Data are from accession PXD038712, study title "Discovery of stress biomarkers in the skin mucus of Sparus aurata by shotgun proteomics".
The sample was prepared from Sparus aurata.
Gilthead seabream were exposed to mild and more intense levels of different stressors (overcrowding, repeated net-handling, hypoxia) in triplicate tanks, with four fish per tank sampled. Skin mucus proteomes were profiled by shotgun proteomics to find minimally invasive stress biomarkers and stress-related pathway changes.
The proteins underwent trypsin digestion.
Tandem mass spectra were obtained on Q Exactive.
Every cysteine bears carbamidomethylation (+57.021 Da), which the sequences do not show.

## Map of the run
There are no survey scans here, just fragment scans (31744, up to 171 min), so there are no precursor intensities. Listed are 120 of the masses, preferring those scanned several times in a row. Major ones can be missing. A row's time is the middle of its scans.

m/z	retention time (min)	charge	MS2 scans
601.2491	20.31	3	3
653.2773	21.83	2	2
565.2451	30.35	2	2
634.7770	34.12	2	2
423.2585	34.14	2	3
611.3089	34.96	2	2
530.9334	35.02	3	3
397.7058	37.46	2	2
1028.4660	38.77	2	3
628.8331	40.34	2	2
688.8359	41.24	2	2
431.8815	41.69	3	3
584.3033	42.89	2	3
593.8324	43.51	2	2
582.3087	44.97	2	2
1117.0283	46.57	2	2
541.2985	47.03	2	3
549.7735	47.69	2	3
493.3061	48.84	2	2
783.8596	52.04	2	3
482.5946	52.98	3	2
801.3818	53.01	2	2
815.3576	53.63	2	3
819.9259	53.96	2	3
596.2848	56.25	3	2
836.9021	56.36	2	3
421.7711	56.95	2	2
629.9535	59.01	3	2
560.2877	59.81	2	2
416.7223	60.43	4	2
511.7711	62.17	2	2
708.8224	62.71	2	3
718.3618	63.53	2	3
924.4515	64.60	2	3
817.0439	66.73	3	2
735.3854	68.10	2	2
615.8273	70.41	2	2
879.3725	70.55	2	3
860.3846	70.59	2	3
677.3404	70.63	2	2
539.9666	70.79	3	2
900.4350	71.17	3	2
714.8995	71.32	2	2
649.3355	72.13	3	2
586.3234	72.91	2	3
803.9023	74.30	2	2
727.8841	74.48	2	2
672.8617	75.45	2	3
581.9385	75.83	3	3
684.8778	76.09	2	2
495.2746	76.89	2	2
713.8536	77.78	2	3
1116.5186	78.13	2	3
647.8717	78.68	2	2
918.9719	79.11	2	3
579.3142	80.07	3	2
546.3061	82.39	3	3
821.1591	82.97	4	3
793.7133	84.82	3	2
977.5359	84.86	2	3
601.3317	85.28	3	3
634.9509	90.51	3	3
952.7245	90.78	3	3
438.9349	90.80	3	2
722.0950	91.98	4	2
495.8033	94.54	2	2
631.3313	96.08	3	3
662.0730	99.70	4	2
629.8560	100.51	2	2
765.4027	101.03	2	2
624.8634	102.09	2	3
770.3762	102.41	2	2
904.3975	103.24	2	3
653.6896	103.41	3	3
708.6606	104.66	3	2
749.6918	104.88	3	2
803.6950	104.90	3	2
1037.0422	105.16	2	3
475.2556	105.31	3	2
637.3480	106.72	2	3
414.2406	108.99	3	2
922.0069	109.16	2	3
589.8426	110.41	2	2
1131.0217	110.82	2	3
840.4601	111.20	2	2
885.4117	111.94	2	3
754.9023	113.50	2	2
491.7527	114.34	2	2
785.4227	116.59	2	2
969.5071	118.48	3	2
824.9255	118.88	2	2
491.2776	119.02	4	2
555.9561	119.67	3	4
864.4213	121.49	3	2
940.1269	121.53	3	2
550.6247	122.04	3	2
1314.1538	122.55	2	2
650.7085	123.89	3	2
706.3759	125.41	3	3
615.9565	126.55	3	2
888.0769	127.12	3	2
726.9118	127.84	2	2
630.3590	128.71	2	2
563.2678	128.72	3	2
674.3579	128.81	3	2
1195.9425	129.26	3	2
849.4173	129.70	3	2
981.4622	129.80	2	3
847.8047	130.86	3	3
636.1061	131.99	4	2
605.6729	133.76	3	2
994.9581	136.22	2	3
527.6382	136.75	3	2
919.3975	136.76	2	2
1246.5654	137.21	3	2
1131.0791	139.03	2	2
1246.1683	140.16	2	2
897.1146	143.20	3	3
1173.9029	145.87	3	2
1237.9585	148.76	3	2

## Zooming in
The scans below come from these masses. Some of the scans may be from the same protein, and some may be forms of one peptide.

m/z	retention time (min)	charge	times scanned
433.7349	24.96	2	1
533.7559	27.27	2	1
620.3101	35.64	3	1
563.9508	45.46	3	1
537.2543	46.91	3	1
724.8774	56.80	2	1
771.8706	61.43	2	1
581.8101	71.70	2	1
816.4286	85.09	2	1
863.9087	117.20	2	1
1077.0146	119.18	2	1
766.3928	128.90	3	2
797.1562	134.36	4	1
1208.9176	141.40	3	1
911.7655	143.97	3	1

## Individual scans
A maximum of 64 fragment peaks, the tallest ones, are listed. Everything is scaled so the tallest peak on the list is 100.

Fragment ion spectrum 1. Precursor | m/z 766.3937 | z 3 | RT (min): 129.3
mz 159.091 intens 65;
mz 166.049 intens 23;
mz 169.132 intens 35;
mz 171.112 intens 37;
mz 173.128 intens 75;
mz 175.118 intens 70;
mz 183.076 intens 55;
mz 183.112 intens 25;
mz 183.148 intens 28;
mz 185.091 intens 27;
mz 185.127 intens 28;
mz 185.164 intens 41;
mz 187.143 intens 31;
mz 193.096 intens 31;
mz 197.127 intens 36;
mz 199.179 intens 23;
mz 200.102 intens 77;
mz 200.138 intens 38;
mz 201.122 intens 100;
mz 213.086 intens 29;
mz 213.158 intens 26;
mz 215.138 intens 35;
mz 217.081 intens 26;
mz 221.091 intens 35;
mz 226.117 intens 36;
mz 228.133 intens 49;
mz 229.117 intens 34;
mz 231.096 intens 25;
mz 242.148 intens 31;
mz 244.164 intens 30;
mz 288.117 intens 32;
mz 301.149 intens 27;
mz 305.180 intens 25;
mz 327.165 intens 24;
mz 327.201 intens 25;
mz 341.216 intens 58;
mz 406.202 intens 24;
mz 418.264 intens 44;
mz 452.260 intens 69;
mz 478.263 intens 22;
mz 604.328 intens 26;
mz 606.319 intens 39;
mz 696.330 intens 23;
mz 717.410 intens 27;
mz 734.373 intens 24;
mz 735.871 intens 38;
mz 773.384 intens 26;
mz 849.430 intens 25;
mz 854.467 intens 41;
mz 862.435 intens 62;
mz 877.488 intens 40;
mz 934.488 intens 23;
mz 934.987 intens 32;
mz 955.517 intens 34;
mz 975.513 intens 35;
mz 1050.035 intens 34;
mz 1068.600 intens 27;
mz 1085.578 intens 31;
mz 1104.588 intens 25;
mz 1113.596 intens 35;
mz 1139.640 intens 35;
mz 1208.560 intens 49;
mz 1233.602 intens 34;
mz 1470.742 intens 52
First choice: AQTEGINISEDALTHLADIGTK
Confidence: 0.99
Other candidates: none close
Source protein: RuvB-like helicase (RUVBL1, A0A671W2D9)
Explained peaks: b2-NH3 183.076, b2 200.102, y4-NH3++ 201.122, int TEG 288.117, b3 301.149, y3 305.180, int INI 341.216, y4 418.264, y9++ 478.263, y6 604.328, b7-H2O 696.330, y7 717.410, y14++ 735.871, y16++ 849.430, y8 854.467, y18++ 934.488, y18++ isotope 934.987, y9 955.517, y10 1068.600, y11 1139.640, y14 1470.742

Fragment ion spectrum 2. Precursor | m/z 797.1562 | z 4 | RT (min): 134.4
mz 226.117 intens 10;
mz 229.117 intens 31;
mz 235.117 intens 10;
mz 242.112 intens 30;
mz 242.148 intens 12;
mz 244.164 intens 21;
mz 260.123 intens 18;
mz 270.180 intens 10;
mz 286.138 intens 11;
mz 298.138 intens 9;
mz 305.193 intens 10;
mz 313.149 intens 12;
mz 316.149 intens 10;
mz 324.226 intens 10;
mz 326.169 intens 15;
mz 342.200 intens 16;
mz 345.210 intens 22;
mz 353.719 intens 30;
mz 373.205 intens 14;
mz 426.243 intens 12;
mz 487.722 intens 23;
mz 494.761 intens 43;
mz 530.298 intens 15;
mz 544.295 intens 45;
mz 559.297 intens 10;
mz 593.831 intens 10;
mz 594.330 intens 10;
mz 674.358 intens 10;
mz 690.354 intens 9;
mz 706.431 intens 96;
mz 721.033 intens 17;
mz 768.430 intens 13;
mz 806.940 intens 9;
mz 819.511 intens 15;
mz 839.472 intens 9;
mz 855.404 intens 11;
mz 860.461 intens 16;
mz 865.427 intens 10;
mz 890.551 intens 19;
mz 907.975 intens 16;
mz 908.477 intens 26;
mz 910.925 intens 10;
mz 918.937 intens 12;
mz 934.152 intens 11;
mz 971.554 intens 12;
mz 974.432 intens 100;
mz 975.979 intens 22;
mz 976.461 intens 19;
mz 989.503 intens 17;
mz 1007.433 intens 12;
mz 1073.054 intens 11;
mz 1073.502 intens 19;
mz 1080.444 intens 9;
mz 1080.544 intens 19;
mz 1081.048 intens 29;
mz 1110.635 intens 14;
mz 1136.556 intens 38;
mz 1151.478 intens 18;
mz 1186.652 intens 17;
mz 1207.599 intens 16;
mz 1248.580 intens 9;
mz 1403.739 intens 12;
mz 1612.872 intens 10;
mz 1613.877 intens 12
First choice: no confident match

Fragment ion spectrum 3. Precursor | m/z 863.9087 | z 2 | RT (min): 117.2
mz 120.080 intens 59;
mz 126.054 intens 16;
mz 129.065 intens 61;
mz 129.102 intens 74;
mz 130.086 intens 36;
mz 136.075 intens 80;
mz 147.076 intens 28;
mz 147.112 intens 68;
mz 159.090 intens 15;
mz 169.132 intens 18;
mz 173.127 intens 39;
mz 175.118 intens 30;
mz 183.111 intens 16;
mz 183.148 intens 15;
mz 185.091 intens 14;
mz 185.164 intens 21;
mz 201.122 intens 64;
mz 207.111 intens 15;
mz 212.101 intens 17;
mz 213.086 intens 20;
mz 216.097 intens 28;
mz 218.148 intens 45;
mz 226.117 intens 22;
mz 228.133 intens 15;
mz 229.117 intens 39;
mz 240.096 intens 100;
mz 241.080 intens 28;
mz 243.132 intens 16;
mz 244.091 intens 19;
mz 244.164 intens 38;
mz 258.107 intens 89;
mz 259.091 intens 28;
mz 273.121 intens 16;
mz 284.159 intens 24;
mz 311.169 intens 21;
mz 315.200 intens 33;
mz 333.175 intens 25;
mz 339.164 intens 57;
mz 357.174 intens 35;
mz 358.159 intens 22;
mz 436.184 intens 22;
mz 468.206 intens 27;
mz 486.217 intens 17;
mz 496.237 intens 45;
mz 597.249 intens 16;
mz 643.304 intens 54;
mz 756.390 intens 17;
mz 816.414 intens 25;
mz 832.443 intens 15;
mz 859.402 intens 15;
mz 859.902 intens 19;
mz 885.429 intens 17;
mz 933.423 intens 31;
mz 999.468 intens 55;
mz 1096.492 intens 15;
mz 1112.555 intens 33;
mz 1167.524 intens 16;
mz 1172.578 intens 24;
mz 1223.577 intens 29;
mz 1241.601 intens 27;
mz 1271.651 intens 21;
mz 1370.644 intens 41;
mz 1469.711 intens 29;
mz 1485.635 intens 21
First choice: EQVEEINELFYDAK
Confidence: 0.99
Other candidates: none close
Source protein: RuvB-like helicase (RUVBL1, A0A671W2D9)
Explained peaks: Imm-F 120.080, y1-H2O 129.102, y1-NH3 130.086, Imm-Y 136.075, y1 147.112, y2-NH3 201.122, int NE-CO 216.097, y2 218.148, int QV 228.133, int VE 229.117, b2-H2O 240.096, b2-NH3 241.080, int EI 243.132, int NE 244.091, b2 258.107, int EE 259.091, y3 333.175, b3-H2O 339.164, b3 357.174, int VEE 358.159, b4-H2O 468.206, b4 486.217, y4 496.237, b5-H2O 597.249, y5 643.304, y6 756.390, y7 885.429, y8 999.468, y9 1112.555, y10-H2O 1223.577, y10 1241.601, y11 1370.644, y12 1469.711

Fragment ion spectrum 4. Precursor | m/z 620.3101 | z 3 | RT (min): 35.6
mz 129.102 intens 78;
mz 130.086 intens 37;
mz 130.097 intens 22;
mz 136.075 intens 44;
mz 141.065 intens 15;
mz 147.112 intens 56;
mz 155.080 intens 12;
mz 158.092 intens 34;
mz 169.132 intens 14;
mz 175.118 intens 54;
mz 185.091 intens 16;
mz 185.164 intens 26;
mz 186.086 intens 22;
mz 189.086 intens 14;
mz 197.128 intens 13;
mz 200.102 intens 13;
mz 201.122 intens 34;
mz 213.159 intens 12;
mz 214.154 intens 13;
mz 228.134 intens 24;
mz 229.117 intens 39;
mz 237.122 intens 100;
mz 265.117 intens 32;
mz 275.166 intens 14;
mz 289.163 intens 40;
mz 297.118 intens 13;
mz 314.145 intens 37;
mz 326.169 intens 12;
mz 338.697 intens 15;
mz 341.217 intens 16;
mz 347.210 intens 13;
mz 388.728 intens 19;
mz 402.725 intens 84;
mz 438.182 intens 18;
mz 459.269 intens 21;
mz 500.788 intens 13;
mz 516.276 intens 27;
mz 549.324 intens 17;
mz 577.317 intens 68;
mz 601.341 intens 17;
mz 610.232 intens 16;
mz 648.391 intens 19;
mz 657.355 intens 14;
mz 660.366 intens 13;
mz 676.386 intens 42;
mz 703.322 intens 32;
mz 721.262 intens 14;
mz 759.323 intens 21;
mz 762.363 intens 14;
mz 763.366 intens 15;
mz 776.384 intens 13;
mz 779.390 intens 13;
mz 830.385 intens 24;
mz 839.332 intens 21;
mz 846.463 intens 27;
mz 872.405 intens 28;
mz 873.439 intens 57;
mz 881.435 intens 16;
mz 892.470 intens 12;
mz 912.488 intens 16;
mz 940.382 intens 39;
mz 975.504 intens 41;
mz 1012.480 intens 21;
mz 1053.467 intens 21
First choice: no reliable match

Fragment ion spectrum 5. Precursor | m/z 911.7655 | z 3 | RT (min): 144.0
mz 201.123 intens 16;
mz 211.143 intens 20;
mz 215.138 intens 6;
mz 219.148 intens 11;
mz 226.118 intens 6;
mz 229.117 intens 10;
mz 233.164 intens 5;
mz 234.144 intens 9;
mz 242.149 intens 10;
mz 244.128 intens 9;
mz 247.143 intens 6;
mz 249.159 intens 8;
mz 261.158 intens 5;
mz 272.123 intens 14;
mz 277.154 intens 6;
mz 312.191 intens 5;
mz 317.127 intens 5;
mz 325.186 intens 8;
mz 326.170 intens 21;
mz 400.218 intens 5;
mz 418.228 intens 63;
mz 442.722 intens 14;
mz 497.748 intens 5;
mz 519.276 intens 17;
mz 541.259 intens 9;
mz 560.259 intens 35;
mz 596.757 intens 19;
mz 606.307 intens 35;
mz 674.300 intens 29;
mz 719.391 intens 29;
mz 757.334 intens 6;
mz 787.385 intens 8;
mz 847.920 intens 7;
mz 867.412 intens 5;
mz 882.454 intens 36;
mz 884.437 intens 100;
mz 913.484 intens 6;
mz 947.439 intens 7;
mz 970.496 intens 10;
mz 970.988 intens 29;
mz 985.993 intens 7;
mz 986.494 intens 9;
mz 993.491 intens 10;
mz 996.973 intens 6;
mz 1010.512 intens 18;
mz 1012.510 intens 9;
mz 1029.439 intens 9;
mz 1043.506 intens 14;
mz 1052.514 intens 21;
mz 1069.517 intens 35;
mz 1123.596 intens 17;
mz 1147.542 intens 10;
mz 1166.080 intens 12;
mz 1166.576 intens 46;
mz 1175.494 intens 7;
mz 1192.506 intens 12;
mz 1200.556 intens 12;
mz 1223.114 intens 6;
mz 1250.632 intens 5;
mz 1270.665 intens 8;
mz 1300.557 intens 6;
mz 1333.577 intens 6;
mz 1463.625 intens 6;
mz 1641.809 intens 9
First choice: DGVPLDSQSEGTNYFLQYISTPSSK
Confidence: 0.90
Other candidates: none close
Source protein: Ran-binding protein 3 (RANBP3, A0A671YWR8)
Explained peaks: y2 234.144, a3 244.128, b3 272.123, int PLD 326.170, y4-H2O 400.218, y4 418.228, y5 519.276, int PLDSQ 541.259, y6 606.307, y7 719.391, y8 882.454, y9-NH3 993.491, y9 1010.512, y10 1123.596, y11 1270.665, b13 1300.557, b14 1463.625

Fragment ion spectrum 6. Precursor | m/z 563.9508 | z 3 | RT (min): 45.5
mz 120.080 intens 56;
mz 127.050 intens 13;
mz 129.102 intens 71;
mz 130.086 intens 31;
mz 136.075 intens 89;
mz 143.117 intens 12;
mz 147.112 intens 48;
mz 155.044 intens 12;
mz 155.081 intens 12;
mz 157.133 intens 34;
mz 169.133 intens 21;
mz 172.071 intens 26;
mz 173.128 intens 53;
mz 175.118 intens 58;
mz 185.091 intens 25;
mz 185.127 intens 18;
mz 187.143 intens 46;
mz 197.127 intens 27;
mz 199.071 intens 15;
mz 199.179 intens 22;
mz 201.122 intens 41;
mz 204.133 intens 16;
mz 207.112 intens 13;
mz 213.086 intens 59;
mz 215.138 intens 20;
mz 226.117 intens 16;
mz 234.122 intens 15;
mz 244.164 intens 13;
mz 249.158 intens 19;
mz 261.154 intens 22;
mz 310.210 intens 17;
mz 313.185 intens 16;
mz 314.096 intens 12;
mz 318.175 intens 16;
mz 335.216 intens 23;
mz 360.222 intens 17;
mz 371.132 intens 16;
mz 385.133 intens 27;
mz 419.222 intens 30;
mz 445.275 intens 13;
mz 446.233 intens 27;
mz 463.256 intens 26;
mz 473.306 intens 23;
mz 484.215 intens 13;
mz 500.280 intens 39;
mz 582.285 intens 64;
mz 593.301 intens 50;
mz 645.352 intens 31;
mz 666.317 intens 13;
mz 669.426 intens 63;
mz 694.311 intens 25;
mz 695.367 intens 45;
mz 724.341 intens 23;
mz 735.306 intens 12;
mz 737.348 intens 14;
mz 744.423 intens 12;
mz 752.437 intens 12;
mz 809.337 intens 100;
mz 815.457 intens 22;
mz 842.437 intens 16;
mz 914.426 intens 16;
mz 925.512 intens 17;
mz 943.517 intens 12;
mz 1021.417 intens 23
First choice: RFSSSEDPDPVIVNK
Confidence: 0.99
Other candidates: none close
Source protein: Histone deacetylase 10 (hdac10, A0A671YS73)
Explained peaks: Imm-F 120.080, y1-H2O 129.102, y1-NH3 130.086, y1 147.112, y2 261.154, int PVI 310.210, y6++ 335.216, y3 360.222, y4 473.306, a6 666.317, y6 669.426, b6 694.311, b7 809.337, b9 1021.417
Likely also present: GNNFLYTNGK (2+, m/z 564.28): b2 172.071, y2 204.133, y3 318.175, y4 419.222, y5 582.285, y6 695.367, y7 842.437

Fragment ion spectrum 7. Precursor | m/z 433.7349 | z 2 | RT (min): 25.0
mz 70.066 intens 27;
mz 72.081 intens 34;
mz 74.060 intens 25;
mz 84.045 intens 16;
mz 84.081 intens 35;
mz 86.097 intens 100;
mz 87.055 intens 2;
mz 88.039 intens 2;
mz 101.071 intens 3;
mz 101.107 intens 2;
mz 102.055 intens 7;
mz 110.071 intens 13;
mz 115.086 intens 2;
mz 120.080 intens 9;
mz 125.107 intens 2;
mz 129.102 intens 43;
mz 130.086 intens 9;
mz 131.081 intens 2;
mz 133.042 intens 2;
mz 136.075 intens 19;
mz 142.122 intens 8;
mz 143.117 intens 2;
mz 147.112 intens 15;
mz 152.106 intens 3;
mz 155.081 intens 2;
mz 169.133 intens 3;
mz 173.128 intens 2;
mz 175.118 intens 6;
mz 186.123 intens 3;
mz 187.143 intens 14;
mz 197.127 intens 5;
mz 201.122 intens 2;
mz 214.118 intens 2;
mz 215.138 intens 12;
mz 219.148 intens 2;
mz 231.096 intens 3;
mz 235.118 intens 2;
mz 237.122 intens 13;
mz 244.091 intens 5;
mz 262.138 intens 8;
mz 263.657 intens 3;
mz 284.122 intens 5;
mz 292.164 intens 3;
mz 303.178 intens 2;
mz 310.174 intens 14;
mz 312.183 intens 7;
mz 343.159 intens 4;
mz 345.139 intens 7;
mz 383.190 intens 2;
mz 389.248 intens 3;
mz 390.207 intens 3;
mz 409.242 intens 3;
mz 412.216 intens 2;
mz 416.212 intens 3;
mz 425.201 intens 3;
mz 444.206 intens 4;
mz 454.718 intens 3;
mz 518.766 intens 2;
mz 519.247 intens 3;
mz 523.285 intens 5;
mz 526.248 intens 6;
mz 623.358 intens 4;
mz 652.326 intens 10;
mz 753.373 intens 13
First choice: LTENVYK
Confidence: 0.80
Other candidates: ITENVYK [0.15]
Leucine and isoleucine cannot be told apart here.
Source protein: BAR/IMD domain-containing adapter protein 2 (BAIAP2, A0A671Z0D5)
Explained peaks for the leading candidate: Imm-V 72.081, Imm-T 74.060, Imm-E-H2O 84.045, Imm-K-NH3 84.081, Imm-L/I 86.097, Imm-N 87.055, Imm-K 101.107, Imm-E 102.055, y1-H2O 129.102, y1-NH3 130.086, Imm-Y 136.075, y1 147.112, int NV-CO 186.123, a2 187.143, b2-H2O 197.127, int NV 214.118, b2 215.138, int TE 231.096, int EN 244.091, y2-H2O 292.164, y2 310.174, int ENV 343.159, int TEN 345.139, y3 409.242, int TENV 444.206, y4 523.285, y5 652.326, y6 753.373

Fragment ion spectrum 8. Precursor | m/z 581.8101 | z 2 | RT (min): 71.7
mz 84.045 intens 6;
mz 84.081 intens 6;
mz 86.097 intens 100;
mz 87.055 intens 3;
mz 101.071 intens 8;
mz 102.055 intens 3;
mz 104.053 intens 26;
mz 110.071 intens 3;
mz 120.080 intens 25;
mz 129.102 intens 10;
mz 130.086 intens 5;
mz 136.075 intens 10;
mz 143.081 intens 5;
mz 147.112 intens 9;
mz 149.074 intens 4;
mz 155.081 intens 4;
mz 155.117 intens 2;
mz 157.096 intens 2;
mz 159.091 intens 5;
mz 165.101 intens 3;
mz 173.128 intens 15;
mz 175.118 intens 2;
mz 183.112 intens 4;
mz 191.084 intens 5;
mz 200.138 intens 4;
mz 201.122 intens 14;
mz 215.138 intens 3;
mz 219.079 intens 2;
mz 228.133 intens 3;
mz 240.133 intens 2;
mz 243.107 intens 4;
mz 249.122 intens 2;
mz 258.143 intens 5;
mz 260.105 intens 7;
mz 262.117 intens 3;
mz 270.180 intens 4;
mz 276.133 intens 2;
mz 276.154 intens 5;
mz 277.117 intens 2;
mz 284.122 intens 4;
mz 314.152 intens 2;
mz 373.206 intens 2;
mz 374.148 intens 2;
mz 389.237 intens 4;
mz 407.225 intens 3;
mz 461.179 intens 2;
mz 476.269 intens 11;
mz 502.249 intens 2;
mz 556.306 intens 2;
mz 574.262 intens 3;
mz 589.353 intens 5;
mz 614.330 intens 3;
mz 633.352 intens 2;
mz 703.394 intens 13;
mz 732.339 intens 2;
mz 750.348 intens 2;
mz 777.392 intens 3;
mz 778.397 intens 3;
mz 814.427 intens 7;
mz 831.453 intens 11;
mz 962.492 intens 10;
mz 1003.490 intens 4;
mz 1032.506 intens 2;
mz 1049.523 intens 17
First choice: ISMQNLSLEK
Confidence: 0.99
Other candidates: none close
Source protein: Oxysterol-binding protein (LOC115575913, A0A671TYZ2)
Explained peaks: Imm-E-H2O 84.045, Imm-K-NH3 84.081, Imm-L/I 86.097, Imm-N 87.055, Imm-Q 101.071, Imm-E 102.055, Imm-M 104.053, y1-H2O 129.102, y1-NH3 130.086, y1 147.112, a2 173.128, b2-H2O 183.112, int SM-CO 191.084, int NL-CO 200.138, b2 201.122, int SM 219.079, int NL 228.133, int QN 243.107, y2-H2O 258.143, int MQ 260.105, y2 276.154, b3-H2O 314.152, int MQN 374.148, y3 389.237, y7-H2O++ 407.225, int SMQN 461.179, y4 476.269, b5 574.262, y5 589.353, y6 703.394, y7-NH3 814.427, y7 831.453, y8 962.492, y9-NH3 1032.506, y9 1049.523

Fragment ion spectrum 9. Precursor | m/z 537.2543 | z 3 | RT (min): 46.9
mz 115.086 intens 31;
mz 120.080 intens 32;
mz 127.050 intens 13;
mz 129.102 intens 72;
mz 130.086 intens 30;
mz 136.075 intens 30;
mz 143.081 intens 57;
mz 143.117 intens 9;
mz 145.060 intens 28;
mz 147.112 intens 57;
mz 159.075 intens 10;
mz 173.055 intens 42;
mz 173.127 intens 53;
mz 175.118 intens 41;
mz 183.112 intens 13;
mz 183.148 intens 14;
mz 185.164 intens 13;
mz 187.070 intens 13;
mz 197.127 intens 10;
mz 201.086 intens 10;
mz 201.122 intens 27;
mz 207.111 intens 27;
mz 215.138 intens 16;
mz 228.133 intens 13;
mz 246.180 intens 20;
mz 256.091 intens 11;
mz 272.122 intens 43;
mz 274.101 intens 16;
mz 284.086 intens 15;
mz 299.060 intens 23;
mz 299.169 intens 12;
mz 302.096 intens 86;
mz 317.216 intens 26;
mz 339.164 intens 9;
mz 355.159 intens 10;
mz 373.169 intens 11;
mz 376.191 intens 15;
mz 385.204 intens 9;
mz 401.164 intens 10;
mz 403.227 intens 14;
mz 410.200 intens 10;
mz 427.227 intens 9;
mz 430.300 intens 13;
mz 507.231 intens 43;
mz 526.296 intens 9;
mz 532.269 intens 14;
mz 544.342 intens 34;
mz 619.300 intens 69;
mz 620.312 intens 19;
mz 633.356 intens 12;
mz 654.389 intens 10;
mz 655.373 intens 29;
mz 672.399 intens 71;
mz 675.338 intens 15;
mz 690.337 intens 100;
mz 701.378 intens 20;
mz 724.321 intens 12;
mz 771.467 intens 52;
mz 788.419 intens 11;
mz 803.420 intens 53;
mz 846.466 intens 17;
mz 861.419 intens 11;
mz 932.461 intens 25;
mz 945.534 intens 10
First choice: TVTSQEENTLMSNR
Confidence: 0.90
Other candidates: none close
Source protein: Envoplakin-like (LOC115575925, A0A671U1Y1)
Explained peaks: a2 173.127, y1 175.118, b2-H2O 183.112, b2 201.122, y3 376.191, y4 507.231, y5 620.312

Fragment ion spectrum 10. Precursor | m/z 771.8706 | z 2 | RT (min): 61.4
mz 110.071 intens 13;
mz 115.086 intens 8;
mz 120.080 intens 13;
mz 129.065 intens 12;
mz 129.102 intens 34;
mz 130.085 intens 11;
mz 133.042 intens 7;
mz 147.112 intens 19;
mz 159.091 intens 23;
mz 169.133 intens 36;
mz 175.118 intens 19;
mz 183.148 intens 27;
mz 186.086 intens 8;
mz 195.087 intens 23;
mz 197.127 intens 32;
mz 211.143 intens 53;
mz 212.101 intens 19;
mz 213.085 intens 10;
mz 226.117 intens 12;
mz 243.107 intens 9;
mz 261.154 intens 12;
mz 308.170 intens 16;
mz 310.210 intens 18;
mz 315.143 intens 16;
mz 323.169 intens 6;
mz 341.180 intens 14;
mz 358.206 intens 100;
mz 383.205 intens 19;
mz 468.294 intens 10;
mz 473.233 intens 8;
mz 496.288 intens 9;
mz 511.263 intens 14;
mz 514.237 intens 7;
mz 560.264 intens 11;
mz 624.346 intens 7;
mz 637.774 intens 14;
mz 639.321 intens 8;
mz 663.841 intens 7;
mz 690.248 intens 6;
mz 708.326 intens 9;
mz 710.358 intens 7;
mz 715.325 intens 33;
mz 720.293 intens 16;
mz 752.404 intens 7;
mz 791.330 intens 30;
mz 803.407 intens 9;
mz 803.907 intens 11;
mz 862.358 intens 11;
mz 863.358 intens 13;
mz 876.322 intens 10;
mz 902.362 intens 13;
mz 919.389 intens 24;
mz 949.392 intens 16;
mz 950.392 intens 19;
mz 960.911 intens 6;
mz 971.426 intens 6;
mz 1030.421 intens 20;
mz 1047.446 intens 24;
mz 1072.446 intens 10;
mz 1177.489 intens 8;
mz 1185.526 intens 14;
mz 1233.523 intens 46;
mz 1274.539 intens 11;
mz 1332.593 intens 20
First choice: IPVWQQACSDPNK
Confidence: 0.99
Other candidates: none close
Source protein: BAR/IMD domain-containing adapter protein 2 (BAIAP2, A0A671Z0D5)
Explained peaks: y1-H2O 129.102, y1-NH3 130.085, Imm-C(cam) 133.042, y1 147.112, Imm-W 159.091, int PV-CO 169.133, a2 183.148, int PV 197.127, b2 211.143, int PN 212.101, int DP 213.085, y2 261.154, b3 310.210, int WQ 315.143, y3-NH3 341.180, y3 358.206, int PVW 383.205, a4 468.294, y4 473.233, b4 496.288, int PVWQ 511.263, int WQQA 514.237, y5 560.264, b5 624.346, int PVWQQ 639.321, int PVWQQA 710.358, y12++ 715.325, y6 720.293, b6 752.404, y7 791.330, y8-NH3 902.362, y8 919.389, y9-NH3 1030.421, y9 1047.446, b10 1185.526, y10 1233.523, y11 1332.593

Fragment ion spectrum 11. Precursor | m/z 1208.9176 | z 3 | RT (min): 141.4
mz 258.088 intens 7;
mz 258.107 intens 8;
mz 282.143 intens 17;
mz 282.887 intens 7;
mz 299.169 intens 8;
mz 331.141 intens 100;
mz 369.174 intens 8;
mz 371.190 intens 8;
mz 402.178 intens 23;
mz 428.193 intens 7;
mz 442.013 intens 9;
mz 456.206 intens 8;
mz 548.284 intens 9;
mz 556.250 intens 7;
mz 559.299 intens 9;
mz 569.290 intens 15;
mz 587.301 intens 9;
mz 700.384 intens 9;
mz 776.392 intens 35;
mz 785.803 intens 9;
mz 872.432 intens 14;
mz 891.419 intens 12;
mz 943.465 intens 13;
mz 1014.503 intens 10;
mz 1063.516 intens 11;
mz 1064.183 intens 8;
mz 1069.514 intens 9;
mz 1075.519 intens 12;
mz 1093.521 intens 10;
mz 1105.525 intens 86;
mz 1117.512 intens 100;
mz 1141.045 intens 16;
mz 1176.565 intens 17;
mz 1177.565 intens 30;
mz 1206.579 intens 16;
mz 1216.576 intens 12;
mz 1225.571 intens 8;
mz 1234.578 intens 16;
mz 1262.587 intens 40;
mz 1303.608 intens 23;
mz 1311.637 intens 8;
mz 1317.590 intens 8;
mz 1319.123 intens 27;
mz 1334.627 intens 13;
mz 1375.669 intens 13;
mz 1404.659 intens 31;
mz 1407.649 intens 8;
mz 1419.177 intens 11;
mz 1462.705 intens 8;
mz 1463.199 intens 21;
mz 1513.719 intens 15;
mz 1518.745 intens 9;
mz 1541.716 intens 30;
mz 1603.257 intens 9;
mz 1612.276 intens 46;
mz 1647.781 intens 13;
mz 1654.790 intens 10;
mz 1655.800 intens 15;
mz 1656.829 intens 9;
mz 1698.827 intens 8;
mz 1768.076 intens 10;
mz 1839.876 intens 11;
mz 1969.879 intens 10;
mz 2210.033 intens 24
First choice: ACVAPTTSSLLGDAAPCLGQLHTSVPEDVEMLER
Confidence: 0.99
Other candidates: none close
Source protein: Histone deacetylase 10 (hdac10, A0A671YS73)
Explained peaks: int PC 258.088, int DAA 258.107, int LGQ 299.169, b3 331.141, int APTT 371.190, b4 402.178, int CVAP 428.193, y4 548.284, int PCLGQ 556.250, int PTTSSL 587.301, y6 776.392, y7 891.419, y19++ 1105.525, y9 1117.512, y20++ 1141.045, y21++ 1176.565, y10 1216.576, y22-NH3++ 1225.571, y23++ 1262.587, y11 1303.608, y24++ 1319.123, y25++ 1375.669, y12 1404.659, y26++ 1419.177, y27++ 1462.705, y27++ isotope 1463.199, y13 1541.716, y30-H2O++ 1603.257, y30++ 1612.276, y31++ 1647.781, y14 1654.790, y14 isotope 1655.800, y16 1839.876, y19 2210.033

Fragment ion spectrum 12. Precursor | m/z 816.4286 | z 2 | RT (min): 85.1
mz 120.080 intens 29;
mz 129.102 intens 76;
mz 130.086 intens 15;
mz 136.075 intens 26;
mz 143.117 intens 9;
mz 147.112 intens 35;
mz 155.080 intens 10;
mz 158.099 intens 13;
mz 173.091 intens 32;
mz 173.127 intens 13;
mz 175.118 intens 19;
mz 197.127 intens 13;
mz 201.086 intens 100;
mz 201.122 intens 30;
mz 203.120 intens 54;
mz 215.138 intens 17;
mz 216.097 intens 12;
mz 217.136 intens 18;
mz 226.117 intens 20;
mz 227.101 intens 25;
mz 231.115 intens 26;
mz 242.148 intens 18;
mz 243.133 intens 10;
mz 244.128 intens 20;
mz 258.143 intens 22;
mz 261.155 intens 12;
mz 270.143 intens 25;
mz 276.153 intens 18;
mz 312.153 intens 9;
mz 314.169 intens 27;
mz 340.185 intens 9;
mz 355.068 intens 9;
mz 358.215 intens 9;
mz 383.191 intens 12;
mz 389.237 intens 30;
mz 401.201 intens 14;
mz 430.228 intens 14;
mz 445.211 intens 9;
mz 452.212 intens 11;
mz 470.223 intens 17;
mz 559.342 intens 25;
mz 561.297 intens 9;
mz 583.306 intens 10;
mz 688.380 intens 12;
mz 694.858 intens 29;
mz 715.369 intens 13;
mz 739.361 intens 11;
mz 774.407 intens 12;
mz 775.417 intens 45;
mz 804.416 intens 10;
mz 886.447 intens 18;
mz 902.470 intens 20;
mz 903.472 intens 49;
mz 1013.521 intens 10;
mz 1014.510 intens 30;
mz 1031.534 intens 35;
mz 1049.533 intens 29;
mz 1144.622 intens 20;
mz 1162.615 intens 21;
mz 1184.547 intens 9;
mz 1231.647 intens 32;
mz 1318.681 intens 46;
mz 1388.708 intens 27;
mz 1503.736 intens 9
First choice: AEISSLQQSEGLLEK
Confidence: 0.99
Other candidates: none close
Source protein: Mediator of RNA polymerase II transcription subunit 17 (MED17, A0A671UPZ0)
Explained peaks: y1-H2O 129.102, y1-NH3 130.086, y1 147.112, a2 173.091, int IS-CO 173.127, b2 201.086, int IS 201.122, int EI-CO 215.138, int QS 216.097, int LQ 242.148, int EI 243.133, y2-H2O 258.143, y2 276.153, b3 314.169, b4-H2O 383.191, y3 389.237, b4 401.201, b5-H2O 470.223, y5 559.342, b6-H2O 583.306, y6 688.380, y7 775.417, y8-NH3 886.447, y8 903.472, y9-H2O 1013.521, y9-NH3 1014.510, y9 1031.534, y10 1144.622, y11 1231.647, y12 1318.681

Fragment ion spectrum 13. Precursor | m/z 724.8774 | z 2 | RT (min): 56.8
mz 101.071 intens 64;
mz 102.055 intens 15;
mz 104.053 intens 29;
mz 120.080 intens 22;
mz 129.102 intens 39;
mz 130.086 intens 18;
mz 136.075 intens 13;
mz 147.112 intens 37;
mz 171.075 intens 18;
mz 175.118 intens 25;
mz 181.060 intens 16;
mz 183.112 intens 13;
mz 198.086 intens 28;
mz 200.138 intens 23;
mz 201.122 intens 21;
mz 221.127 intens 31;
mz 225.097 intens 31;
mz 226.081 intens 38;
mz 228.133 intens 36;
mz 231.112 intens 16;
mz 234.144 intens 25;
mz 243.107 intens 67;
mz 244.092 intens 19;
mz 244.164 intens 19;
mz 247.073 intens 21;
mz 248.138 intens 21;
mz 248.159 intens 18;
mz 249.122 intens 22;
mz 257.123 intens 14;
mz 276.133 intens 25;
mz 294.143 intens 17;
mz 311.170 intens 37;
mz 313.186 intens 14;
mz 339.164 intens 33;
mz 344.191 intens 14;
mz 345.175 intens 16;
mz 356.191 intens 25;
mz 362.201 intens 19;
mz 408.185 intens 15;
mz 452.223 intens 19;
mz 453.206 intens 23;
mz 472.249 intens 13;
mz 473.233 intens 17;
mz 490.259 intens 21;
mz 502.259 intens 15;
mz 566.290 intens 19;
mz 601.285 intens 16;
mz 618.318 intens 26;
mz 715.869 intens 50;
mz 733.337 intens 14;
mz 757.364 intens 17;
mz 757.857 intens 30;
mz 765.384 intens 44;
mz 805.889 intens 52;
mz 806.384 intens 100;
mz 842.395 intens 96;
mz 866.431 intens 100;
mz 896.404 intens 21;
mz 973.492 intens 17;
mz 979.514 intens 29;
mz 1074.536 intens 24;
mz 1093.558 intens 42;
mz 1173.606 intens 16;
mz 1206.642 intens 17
First choice: QNINITFQQQSK
Confidence: 0.99
Other candidates: none close
Source protein: Envoplakin-like (LOC115575925, A0A671U1Y1)
Explained peaks: a1 101.071, Imm-F 120.080, y1-H2O 129.102, y1-NH3 130.086, y1 147.112, int NI-CO 200.138, int TF-CO 221.127, b2-H2O 225.097, b2-NH3 226.081, int NI 228.133, int TF-H2O 231.112, y2 234.144, b2 243.107, int FQ-CO 248.138, int TF 249.122, int QQ 257.123, int FQ 276.133, b3-NH3 339.164, y3-H2O 344.191, y3-NH3 345.175, b3 356.191, y3 362.201, b4-H2O 452.223, b4-NH3 453.206, y4-H2O 472.249, y4-NH3 473.233, y4 490.259, b5-NH3 566.290, y5-NH3 601.285, y5 618.318, parent-H2O++ 715.869, y6 765.384, y7 866.431, y8 979.514, y9 1093.558, y10 1206.642

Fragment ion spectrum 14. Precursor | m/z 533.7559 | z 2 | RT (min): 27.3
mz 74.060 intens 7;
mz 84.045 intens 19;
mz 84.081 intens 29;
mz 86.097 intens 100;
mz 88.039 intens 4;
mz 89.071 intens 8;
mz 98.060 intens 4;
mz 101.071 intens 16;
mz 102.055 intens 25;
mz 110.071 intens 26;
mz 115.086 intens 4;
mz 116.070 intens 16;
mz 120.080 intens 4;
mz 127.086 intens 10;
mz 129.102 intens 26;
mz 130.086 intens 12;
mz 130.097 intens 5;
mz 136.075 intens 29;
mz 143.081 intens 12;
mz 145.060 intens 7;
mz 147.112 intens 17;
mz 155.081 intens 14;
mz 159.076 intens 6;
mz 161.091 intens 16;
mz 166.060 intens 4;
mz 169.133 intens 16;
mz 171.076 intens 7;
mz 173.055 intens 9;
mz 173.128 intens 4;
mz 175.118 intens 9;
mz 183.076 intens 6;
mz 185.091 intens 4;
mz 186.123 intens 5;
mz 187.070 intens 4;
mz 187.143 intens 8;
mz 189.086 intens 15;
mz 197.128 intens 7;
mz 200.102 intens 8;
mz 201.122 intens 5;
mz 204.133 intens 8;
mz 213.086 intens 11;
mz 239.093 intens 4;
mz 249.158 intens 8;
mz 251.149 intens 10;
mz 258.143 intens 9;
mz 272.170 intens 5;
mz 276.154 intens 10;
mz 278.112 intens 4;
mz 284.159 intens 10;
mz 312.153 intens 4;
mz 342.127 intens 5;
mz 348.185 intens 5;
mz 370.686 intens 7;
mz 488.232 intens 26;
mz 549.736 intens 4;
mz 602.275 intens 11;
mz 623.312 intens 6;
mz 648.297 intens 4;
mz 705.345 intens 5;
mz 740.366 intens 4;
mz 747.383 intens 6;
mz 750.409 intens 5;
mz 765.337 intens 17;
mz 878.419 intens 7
First choice: no reliable match

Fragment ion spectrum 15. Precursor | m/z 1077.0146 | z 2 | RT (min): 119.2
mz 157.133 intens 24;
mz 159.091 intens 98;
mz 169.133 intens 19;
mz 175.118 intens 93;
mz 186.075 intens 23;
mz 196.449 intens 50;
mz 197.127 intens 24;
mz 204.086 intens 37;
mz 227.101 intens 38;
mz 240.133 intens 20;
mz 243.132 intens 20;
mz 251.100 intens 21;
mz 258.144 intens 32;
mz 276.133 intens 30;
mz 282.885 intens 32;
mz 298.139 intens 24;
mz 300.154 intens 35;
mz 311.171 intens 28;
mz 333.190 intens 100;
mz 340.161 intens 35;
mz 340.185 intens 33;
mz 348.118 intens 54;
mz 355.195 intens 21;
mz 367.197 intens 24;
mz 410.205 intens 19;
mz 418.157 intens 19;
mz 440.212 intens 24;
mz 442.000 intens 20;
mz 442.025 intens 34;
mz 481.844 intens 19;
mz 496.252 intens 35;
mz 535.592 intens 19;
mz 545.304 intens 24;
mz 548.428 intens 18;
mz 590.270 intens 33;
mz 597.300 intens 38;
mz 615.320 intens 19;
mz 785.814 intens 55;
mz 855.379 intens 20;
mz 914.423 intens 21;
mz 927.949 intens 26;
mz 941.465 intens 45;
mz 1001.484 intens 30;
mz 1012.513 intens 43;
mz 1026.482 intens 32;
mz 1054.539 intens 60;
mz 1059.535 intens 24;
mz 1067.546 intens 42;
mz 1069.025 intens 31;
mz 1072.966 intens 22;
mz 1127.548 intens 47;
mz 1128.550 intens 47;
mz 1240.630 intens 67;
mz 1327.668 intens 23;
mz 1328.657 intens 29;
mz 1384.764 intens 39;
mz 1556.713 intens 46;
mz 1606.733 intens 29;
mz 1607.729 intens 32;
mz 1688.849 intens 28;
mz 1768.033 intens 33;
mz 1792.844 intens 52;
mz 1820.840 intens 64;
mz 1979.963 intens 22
First choice: ALDEAGREVWLSNDTYWK
Confidence: 0.90
Other candidates: none close
Source protein: Oxysterol-binding protein (LOC115575913, A0A671TYZ2)
Explained peaks: a2 157.133, Imm-W 159.091, b3 300.154, y2 333.190, int SNDT 418.157, y3 496.252, y4 597.300, b9 941.465, y8 1026.482, b10 1127.548, b10 isotope 1128.550, b11 1240.630, b12 1327.668, b14 1556.713, a16 1792.844, b16 1820.840

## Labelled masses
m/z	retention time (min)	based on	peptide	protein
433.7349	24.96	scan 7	LTENVYK (I or L uncertain)	BAIAP2
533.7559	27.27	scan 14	unknown	-
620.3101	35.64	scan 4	unknown	-
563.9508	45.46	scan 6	RFSSSEDPDPVIVNK	hdac10
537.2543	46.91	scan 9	TVTSQEENTLMSNR	Envoplakin-like (A0A671U1Y1)
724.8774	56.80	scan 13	QNINITFQQQSK	Envoplakin-like (A0A671U1Y1)
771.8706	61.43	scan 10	IPVWQQACSDPNK	BAIAP2
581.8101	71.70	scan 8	ISMQNLSLEK	Oxysterol-binding protein (A0A671TYZ2)
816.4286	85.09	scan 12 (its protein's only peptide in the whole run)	AEISSLQQSEGLLEK	MED17 (rests on one peptide)
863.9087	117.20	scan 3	EQVEEINELFYDAK	RUVBL1
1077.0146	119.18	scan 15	ALDEAGREVWLSNDTYWK	Oxysterol-binding protein (A0A671TYZ2)
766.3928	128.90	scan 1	AQTEGINISEDALTHLADIGTK	RUVBL1
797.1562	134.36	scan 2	unknown	-
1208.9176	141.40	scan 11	ACVAPTTSSLLGDAAPCLGQLHTSVPEDVEMLER	hdac10
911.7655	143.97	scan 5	DGVPLDSQSEGTNYFLQYISTPSSK	RANBP3

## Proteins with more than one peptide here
- Scans 1 and 3: 2 peptides of RuvB-like helicase (RUVBL1, A0A671W2D9). These scans cover residues 430-451 and 479-492 of its 507 residues.
- Scans 6 and 11: 2 peptides of Histone deacetylase 10 (hdac10, A0A671YS73). These scans cover residues 427-441 and 616-649 of its 674 residues.
- Scans 7 and 10: 2 peptides of BAR/IMD domain-containing adapter protein 2 (BAIAP2, A0A671Z0D5). These scans cover residues 18-24 and 229-241 of its 555 residues.
- Scans 8 and 15: 2 peptides of Oxysterol-binding protein (LOC115575913, A0A671TYZ2). These scans cover residues 300-309 and 863-880 of its 896 residues.
- Scans 9 and 13: 2 peptides of Envoplakin-like (LOC115575925, A0A671U1Y1). These scans cover residues 1555-1568 and 1590-1601 of its 2057 residues.